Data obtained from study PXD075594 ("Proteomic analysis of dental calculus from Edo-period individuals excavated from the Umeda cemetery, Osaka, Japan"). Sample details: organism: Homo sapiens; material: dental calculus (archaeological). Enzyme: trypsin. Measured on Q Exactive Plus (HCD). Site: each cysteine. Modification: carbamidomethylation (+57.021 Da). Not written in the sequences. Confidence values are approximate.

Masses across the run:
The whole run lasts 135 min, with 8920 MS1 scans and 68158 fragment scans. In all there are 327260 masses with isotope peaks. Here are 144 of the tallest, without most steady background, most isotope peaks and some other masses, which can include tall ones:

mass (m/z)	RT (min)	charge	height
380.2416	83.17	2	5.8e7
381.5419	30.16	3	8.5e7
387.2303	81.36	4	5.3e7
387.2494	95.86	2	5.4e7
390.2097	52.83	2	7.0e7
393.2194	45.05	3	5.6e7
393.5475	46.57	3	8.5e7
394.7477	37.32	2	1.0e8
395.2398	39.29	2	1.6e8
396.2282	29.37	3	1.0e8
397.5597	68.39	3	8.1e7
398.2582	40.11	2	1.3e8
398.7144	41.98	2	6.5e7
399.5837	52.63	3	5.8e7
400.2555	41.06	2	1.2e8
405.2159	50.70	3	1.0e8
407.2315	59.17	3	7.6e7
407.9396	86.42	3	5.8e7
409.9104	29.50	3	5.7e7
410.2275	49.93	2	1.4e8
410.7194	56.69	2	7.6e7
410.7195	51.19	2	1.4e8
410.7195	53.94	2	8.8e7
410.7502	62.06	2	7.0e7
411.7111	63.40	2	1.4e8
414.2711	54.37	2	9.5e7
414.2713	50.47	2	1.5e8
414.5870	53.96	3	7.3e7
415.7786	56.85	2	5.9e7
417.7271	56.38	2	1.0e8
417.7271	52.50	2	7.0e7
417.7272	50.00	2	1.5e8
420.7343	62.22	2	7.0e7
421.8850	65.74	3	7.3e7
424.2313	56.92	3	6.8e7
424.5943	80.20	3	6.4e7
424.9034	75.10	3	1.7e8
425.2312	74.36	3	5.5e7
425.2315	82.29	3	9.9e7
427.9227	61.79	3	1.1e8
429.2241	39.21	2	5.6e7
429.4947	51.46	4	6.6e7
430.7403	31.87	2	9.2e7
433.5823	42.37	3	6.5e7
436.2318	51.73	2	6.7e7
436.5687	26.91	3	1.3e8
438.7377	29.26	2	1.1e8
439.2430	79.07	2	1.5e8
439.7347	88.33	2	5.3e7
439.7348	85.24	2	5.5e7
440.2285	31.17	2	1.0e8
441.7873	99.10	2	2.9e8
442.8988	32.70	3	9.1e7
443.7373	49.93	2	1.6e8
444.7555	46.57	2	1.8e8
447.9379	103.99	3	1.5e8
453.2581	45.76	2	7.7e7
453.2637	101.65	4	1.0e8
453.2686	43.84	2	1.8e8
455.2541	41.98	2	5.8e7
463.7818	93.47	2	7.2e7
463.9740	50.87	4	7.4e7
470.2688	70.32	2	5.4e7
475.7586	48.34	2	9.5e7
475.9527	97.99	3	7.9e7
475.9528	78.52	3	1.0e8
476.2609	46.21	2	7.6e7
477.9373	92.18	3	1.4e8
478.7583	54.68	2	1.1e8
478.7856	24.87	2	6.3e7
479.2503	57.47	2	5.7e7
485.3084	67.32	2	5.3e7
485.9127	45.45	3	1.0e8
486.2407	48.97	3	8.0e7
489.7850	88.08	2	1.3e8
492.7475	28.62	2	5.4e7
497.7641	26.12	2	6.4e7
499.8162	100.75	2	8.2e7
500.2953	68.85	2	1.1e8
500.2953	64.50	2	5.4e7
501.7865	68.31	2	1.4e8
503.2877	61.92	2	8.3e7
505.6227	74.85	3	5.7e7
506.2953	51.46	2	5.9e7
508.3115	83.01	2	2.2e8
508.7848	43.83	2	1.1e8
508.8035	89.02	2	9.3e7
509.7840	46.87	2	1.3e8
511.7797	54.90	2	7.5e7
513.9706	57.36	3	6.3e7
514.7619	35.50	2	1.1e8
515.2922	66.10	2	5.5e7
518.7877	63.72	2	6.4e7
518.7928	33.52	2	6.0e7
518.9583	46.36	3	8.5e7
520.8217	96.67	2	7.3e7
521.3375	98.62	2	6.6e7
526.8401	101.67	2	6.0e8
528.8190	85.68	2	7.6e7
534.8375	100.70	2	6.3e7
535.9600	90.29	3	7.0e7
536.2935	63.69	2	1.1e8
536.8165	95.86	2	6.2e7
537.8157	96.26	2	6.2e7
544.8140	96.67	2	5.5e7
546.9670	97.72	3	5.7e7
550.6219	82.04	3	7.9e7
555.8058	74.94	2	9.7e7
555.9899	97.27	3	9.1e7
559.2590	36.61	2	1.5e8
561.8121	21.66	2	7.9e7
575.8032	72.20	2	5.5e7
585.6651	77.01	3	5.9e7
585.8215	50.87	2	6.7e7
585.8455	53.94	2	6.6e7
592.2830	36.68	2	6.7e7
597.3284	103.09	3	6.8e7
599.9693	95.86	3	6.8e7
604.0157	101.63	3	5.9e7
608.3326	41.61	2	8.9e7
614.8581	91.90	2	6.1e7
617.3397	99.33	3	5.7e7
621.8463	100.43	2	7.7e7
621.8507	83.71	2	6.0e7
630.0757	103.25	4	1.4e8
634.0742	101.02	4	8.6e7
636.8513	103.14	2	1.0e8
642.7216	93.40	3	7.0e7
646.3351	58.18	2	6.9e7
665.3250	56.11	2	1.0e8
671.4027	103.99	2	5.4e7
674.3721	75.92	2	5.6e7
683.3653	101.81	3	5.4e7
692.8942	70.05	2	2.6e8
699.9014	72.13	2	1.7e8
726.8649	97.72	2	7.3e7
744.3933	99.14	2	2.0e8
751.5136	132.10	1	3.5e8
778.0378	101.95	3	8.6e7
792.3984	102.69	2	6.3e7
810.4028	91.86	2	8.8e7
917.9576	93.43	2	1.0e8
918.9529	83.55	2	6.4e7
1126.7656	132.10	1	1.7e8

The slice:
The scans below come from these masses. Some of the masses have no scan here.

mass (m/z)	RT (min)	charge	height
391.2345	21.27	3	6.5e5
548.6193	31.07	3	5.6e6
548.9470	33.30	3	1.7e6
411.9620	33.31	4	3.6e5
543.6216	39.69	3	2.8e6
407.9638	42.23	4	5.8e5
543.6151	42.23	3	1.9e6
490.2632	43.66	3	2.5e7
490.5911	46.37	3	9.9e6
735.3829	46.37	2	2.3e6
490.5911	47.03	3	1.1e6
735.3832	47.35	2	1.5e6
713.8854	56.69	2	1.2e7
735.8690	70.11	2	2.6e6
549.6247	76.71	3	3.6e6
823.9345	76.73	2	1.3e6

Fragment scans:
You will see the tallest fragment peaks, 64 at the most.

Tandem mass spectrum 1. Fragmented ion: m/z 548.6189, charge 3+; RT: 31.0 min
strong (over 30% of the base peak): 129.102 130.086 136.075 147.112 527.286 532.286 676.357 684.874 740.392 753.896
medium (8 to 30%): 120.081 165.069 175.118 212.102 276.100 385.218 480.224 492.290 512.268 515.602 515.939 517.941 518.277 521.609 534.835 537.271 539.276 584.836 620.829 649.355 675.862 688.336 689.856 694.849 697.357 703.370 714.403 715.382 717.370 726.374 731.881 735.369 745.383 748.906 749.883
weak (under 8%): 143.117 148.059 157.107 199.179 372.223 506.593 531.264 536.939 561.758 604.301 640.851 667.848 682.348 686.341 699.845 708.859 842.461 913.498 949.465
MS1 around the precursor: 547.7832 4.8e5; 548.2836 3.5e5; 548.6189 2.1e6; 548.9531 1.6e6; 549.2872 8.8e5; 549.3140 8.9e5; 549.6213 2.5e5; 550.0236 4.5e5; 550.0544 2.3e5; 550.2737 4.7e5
Likeliest peptide: M(+15.99)QAERVAQWRGPAK (99%)
What each peak is: 147.112 is y1; 372.223 is y4; 714.403 is y6; 842.461 is y7; 913.498 is y8; 584.836 is y10++; 649.355 is y11++; 684.874 is y12++; 748.906 is y13++; 276.100 is b2; 129.102 is y1-H2O; 130.086 is y1-NH3; 640.851 is y11-NH3++; 676.357 is y12-NH3++; 740.392 is y13-NH3++; 212.102 is b2-CH4SO; 527.286 is p-CH4SO+++; 385.218 is internal ERV

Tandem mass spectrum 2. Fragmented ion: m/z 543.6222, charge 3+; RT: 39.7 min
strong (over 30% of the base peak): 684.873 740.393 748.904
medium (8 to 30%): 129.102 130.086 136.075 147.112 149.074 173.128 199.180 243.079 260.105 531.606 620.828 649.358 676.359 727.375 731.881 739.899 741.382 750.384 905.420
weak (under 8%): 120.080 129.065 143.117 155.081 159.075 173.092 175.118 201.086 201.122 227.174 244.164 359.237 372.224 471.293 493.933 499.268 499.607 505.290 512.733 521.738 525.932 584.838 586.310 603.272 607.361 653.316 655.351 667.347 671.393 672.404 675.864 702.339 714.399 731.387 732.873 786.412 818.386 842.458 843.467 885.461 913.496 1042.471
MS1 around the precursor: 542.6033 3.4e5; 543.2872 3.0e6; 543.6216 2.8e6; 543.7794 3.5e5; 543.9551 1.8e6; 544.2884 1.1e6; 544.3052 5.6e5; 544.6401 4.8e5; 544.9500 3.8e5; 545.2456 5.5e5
Likeliest peptide: MQAERVAQWRGPAK selected as M+1 (99%)
What each peak is: 147.112 is y1; 372.224 is y4; 714.399 is y6; 842.458 is y7; 913.496 is y8; 584.838 is y10++; 649.358 is y11++; 684.873 is y12++; 748.904 is y13++; 499.607 is y13+++; 260.105 is b2; 741.382 is b13++; 129.102 is y1-H2O; 130.086 is y1-NH3; 201.122 is y2-NH3; 675.864 is y12-H2O++; 676.359 is y12-NH3++; 739.899 is y13-H2O++; 740.393 is y13-NH3++; 243.079 is b2-NH3; 155.081 is internal GP; 173.092 is internal AE-CO; 201.086 is internal AE; 843.467 is y7 isotope

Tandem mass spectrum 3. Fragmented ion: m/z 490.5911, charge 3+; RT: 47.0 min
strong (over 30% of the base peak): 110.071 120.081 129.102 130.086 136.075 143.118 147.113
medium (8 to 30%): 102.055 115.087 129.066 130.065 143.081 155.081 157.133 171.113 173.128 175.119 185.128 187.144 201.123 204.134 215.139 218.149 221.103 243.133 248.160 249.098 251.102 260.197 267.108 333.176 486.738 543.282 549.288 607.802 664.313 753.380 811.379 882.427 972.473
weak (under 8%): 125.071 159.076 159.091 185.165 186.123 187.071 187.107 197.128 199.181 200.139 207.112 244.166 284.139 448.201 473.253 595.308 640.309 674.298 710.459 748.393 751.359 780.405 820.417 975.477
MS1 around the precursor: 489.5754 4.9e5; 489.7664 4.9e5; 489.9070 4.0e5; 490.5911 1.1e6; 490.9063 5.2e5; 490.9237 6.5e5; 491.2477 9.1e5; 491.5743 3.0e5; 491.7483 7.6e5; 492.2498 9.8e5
Likeliest peptide: AALELAARPEN(+0.98)EGK (98%)
What each peak is: 147.113 is y1; 204.134 is y2; 333.176 is y3; 448.201 is y4; 674.298 is y6; 972.473 is y9; 486.738 is y9++; 543.282 is y10++; 607.802 is y11++; 143.081 is b2; 129.102 is y1-H2O; 130.086 is y1-NH3; 186.123 is y2-H2O; 187.107 is y2-NH3; 125.071 is b2-H2O; 115.087 is a2; 102.055 is E immonium

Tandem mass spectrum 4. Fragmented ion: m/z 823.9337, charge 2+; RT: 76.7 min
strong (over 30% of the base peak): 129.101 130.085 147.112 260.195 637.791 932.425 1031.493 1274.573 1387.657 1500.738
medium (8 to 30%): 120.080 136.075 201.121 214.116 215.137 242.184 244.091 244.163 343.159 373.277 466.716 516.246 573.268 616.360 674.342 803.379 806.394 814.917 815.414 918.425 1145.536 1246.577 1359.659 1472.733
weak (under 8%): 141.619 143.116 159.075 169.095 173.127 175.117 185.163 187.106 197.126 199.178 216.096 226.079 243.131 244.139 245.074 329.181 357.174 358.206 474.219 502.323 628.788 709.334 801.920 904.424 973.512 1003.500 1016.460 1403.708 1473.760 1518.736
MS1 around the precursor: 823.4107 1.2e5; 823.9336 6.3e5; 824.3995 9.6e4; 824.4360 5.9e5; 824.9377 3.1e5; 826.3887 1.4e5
Likeliest peptide: SRETTVEEVNEILK (99%)
What each peak is: 147.112 is y1; 260.195 is y2; 373.277 is y3; 502.323 is y4; 616.360 is y5; 973.512 is y8; 1403.708 is y12; 244.139 is b2; 474.219 is b4; 674.342 is b6; 803.379 is b7; 932.425 is b8; 466.716 is b8++; 1031.493 is b9; 516.246 is b9++; 1145.536 is b10; 573.268 is b10++; 1274.573 is b11; 637.791 is b11++; 1387.657 is b12; 1500.738 is b13; 129.101 is y1-H2O; 130.085 is y1-NH3; 242.184 is y2-H2O; 628.788 is b11-H2O++; 904.424 is a8; 1003.500 is a9; 1246.577 is a11; 1359.659 is a12; 814.917 is p-H2O++; 815.414 is p-NH3++; 173.127 is internal TV-CO; 201.121 is internal TV; 214.116 is internal VN; 215.137 is internal EI-CO; 216.096 is internal NE-CO; 226.079 is internal NE-H2O; 243.131 is internal EI; 244.091 is internal NE; 343.159 is internal EVN; 357.174 is internal NEI

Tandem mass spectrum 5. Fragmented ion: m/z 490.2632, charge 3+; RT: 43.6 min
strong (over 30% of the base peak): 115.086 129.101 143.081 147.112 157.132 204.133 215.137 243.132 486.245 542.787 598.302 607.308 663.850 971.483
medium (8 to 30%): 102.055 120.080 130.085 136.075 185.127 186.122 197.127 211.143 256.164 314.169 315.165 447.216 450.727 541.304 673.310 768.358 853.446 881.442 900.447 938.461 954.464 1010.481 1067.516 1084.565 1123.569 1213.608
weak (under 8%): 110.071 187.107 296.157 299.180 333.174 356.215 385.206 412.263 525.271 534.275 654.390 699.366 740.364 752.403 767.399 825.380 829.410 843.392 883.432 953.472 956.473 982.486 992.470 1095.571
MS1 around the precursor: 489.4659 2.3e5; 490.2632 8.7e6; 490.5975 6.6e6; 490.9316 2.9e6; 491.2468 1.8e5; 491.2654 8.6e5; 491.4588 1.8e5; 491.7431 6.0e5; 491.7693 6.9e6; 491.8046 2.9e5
Against scan 3, this peptide measures about 0.98 Da lighter. The peaks in common include scan 3's b2, y1, y2 and y3. Shifted by that mass, divided by the ion's charge: that scan's y4 to 447.216, y6 to 673.310, y9 to 971.483, y9++ to 486.245, y10++ to 542.787.
Likeliest peptide: AALELAARPENEGK (99%)
What each peak is: 147.112 is y1; 204.133 is y2; 333.174 is y3; 447.216 is y4; 673.310 is y6; 829.410 is y7; 900.447 is y8; 450.727 is y8++; 971.483 is y9; 486.245 is y9++; 1084.565 is y10; 542.787 is y10++; 1213.608 is y11; 607.308 is y11++; 663.850 is y12++; 699.366 is y13++; 143.081 is b2; 256.164 is b3; 385.206 is b4; 129.101 is y1-H2O; 130.085 is y1-NH3; 186.122 is y2-H2O; 187.107 is y2-NH3; 315.165 is y3-H2O; 953.472 is y9-H2O; 954.464 is y9-NH3; 534.275 is y10-NH3++; 598.302 is y11-H2O++; 115.086 is a2; 157.132 is internal AL-CO; 185.127 is internal AL; 215.137 is internal LE-CO; 243.132 is internal LE; 296.157 is internal ALE-H2O; 299.180 is internal AAR; 314.169 is internal ALE; 356.215 is internal LEL; 412.263 is internal LAAR; 102.055 is E immonium

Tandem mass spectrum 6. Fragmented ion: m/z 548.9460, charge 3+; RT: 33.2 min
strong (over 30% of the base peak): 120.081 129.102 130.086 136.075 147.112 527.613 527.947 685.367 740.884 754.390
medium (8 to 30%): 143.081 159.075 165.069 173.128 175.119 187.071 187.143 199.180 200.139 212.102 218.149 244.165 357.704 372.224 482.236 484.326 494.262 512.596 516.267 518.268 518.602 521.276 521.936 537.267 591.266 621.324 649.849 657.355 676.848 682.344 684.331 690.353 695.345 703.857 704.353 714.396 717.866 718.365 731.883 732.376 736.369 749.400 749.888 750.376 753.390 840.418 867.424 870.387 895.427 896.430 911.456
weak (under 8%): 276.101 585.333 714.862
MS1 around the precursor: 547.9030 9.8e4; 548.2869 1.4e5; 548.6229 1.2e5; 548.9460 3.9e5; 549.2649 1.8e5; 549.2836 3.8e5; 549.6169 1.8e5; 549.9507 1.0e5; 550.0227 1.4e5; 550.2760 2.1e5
Relative to scan 1, this peptide measures about 0.98 Da heavier. Recurring here: scan 1's b2, y1, y4 and y6. Shifted by that mass, divided by the ion's charge: scan 1's y10++ to 585.333, y11++ to 649.849, y12++ to 685.367, y13++ to 749.400.
Likeliest peptide: M(+15.99)QAERVAQ(+0.98)WRGPAK (95%)
What each peak is: 147.112 is y1; 218.149 is y2; 372.224 is y4; 714.396 is y6; 357.704 is y6++; 585.333 is y10++; 649.849 is y11++; 685.367 is y12++; 749.400 is y13++; 276.101 is b2; 129.102 is y1-H2O; 130.086 is y1-NH3; 200.139 is y2-H2O; 676.848 is y12-NH3++; 740.884 is y13-NH3++; 212.102 is b2-CH4SO; 867.424 is b8-CH4SO; 527.613 is p-CH4SO+++; 527.947 is p-CH4SO+++ isotope

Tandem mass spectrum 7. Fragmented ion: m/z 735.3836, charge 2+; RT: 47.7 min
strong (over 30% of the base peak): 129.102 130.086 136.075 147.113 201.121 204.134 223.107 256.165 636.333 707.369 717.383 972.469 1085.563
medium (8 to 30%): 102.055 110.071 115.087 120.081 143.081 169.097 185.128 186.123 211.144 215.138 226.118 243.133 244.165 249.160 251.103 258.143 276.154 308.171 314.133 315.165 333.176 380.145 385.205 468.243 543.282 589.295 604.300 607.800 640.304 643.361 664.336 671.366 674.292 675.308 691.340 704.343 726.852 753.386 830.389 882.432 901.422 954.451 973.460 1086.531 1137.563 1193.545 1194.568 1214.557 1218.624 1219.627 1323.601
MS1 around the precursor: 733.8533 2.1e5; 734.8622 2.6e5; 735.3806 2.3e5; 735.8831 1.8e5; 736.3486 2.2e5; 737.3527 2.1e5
Same neutral mass as scan 3, at another charge. The peaks in common include that scan's b2, y1, y2, y3, y6, y9, y10++ and y11++.
Likeliest peptide: AALELAARPEN(+0.98)EGK (95%)
What each peak is: 147.113 is y1; 204.134 is y2; 333.176 is y3; 674.292 is y6; 830.389 is y7; 901.422 is y8; 972.469 is y9; 1085.563 is y10; 543.282 is y10++; 607.800 is y11++; 664.336 is y12++; 143.081 is b2; 256.165 is b3; 385.205 is b4; 129.102 is y1-H2O; 130.086 is y1-NH3; 186.123 is y2-H2O; 315.165 is y3-H2O; 954.451 is y9-H2O; 691.340 is y13-NH3++; 115.087 is a2; 102.055 is E immonium

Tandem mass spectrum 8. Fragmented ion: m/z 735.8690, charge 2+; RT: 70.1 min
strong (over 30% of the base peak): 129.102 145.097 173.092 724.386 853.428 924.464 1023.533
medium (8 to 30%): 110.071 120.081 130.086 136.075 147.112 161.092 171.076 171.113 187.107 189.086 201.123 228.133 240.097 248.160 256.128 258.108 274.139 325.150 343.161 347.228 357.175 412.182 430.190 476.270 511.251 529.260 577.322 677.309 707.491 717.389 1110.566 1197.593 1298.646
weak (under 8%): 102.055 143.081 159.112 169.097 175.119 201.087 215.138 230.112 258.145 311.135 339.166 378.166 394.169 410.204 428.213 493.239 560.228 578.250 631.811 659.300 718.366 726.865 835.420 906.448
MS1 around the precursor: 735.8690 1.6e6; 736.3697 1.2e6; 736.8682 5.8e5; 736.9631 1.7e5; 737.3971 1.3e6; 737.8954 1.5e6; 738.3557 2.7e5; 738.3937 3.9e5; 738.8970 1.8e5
Likeliest peptide: TATSSVAEFTEVTK (99%)
What each peak is: 147.112 is y1; 248.160 is y2; 347.228 is y3; 476.270 is y4; 577.322 is y5; 724.386 is y6; 853.428 is y7; 924.464 is y8; 1023.533 is y9; 1110.566 is y10; 1197.593 is y11; 1298.646 is y12; 173.092 is b2; 274.139 is b3; 129.102 is y1-H2O; 130.086 is y1-NH3; 835.420 is y7-H2O; 906.448 is y8-H2O; 256.128 is b3-H2O; 343.161 is b4-H2O; 430.190 is b5-H2O; 529.260 is b6-H2O; 145.097 is a2; 726.865 is p-H2O++; 159.112 is internal SV-CO; 161.092 is internal TS-CO; 169.097 is internal SV-H2O; 171.076 is internal TS-H2O; 171.113 is internal VA; 187.107 is internal SV; 189.086 is internal TS; 201.087 is internal AE; 201.123 is internal VT; 258.145 is internal SVA; 378.166 is internal EFT; 102.055 is E immonium; 120.081 is F immonium

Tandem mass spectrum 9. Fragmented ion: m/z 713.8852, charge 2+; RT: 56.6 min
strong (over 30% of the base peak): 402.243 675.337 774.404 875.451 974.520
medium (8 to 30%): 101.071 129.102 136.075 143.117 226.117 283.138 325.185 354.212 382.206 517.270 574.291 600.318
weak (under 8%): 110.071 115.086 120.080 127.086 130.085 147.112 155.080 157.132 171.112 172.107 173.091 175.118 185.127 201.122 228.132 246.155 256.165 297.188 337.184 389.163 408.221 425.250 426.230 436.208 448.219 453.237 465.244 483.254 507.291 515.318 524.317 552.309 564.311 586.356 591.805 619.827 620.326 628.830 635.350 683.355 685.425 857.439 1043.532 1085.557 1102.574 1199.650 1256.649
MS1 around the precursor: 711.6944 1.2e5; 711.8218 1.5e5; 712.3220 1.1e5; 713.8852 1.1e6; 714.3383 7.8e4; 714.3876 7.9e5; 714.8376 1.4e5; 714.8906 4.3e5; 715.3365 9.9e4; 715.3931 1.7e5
Likeliest peptide: AVGPQVTVTGDGVAR (99%)
What each peak is: 175.118 is y1; 246.155 is y2; 402.243 is y4; 517.270 is y5; 574.291 is y6; 675.337 is y7; 774.404 is y8; 875.451 is y9; 974.520 is y10; 1102.574 is y11; 600.318 is y12++; 1256.649 is y13; 628.830 is y13++; 171.112 is b2; 228.132 is b3; 325.185 is b4; 552.309 is b6; 857.439 is y9-H2O; 1085.557 is y11-NH3; 591.805 is y12-NH3++; 619.827 is y13-H2O++; 635.350 is b7-H2O; 143.117 is a2; 297.188 is a4; 524.317 is a6; 127.086 is internal GP-CO; 155.080 is internal GP; 201.122 is internal VT; 226.117 is internal PQ; 283.138 is internal GPQ; 382.206 is internal VGPQ; 426.230 is internal PQVT; 101.071 is Q immonium; 620.326 is y13-H2O++ isotope
Apparently also in the isolation window: ALAEDGDAVAPAISK [z=2] - 147.112 is y1; 185.127 is b2; 256.165 is b3; 515.318 is y5; 586.356 is y6; 1043.532 is y11

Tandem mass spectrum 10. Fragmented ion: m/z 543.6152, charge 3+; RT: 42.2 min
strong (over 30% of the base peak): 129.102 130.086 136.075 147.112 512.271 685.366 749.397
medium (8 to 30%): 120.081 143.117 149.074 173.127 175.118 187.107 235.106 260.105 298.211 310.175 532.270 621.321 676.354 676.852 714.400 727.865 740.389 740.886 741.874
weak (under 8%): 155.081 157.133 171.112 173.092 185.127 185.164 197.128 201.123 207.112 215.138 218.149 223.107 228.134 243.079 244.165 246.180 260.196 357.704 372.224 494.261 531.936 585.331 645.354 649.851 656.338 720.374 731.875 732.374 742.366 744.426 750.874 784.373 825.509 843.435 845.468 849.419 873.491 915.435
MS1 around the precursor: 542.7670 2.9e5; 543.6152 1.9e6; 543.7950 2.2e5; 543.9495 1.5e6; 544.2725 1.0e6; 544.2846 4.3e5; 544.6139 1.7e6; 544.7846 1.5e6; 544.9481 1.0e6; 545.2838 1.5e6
Against scan 6, this peptide measures about 15.99 Da lighter. The peaks in common include that scan's y2, y4, y6, y6++, y10++, y11++, y12++ and y13++. Shifted by that mass: that scan's b2 to 260.105.
Likeliest peptide: MQAERVAQ(+0.98)WRGPAK (98%)
What each peak is: 147.112 is y1; 218.149 is y2; 372.224 is y4; 714.400 is y6; 357.704 is y6++; 843.435 is y7; 585.331 is y10++; 649.851 is y11++; 685.366 is y12++; 749.397 is y13++; 260.105 is b2; 915.435 is b8; 741.874 is b13++; 129.102 is y1-H2O; 130.086 is y1-NH3; 201.123 is y2-NH3; 676.354 is y12-H2O++; 676.852 is y12-NH3++; 740.389 is y13-H2O++; 740.886 is y13-NH3++; 243.079 is b2-NH3; 143.117 is internal VA-CO; 155.081 is internal GP; 171.112 is internal VA

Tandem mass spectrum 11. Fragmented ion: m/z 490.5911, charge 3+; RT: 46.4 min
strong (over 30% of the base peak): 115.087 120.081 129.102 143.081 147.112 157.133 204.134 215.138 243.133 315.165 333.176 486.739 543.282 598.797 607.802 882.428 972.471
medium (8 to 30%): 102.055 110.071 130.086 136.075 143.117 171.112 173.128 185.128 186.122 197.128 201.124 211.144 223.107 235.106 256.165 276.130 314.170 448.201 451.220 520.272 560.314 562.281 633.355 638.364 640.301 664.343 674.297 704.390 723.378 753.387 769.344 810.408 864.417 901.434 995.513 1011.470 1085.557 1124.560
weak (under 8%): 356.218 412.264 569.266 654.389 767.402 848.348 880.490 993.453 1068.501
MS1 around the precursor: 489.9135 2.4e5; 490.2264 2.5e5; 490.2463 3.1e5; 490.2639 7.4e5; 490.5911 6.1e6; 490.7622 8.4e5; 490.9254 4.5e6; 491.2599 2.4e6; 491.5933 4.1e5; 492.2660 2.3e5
The same precursor as scan 3. Shared peaks include that scan's y2, y3, y4, y6, y9, y9++, y10++ and y11++.
Likeliest peptide: AALELAARPEN(+0.98)EGK (99%)
What each peak is: 147.112 is y1; 204.134 is y2; 333.176 is y3; 448.201 is y4; 674.297 is y6; 901.434 is y8; 451.220 is y8++; 972.471 is y9; 486.739 is y9++; 1085.557 is y10; 543.282 is y10++; 607.802 is y11++; 664.343 is y12++; 143.081 is b2; 256.165 is b3; 129.102 is y1-H2O; 130.086 is y1-NH3; 186.122 is y2-H2O; 315.165 is y3-H2O; 598.797 is y11-H2O++; 115.087 is a2; 157.133 is internal AL-CO; 185.128 is internal AL; 215.138 is internal LE-CO; 243.133 is internal LE; 314.170 is internal ALE; 356.218 is internal LEL; 412.264 is internal LAAR; 102.055 is E immonium

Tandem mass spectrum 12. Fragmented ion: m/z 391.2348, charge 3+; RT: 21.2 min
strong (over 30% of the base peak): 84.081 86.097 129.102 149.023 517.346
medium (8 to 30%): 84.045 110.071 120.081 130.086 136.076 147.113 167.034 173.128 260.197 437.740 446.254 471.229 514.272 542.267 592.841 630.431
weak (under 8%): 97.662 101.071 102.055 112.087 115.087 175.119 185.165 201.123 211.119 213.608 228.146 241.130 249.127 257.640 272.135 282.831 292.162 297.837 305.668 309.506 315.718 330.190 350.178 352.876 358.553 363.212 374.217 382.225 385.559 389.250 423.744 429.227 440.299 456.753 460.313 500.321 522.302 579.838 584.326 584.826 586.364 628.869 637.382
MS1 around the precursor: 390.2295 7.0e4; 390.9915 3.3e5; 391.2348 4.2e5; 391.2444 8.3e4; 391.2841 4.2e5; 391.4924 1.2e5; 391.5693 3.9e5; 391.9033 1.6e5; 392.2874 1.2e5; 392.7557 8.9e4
Likeliest peptide: ARENALTRIK (99%)
What each peak is: 147.113 is y1; 260.197 is y2; 517.346 is y4; 630.431 is y5; 315.718 is y5++; 228.146 is b2; 471.229 is b4; 542.267 is b5; 456.753 is b8++; 129.102 is y1-H2O; 130.086 is y1-NH3; 500.321 is y4-NH3; 211.119 is b2-NH3; 514.272 is a5; 385.559 is p-NH3+++; 84.045 is E-H2O immonium; 84.081 is K-NH3 immonium; 86.097 is L/I immonium; 102.055 is E immonium; 112.087 is R-NH3 immonium

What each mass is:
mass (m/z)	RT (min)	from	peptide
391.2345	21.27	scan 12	ARENALTRIK
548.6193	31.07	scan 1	M(+15.99)QAERVAQWRGPAK
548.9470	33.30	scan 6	M(+15.99)QAERVAQ(+0.98)WRGPAK
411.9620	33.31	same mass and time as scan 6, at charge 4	M(+15.99)QAERVAQ(+0.98)WRGPAK
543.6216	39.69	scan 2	MQAERVAQWRGPAK selected as M+1
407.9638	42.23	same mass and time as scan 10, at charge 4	MQAERVAQ(+0.98)WRGPAK
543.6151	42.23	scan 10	MQAERVAQ(+0.98)WRGPAK
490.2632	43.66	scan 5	AALELAARPENEGK
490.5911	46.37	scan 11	AALELAARPEN(+0.98)EGK
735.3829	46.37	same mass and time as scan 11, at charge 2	AALELAARPEN(+0.98)EGK
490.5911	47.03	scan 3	AALELAARPEN(+0.98)EGK
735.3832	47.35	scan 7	AALELAARPEN(+0.98)EGK
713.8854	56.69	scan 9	AVGPQVTVTGDGVAR
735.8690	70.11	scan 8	TATSSVAEFTEVTK
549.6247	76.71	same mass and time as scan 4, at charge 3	SRETTVEEVNEILK
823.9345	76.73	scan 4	SRETTVEEVNEILK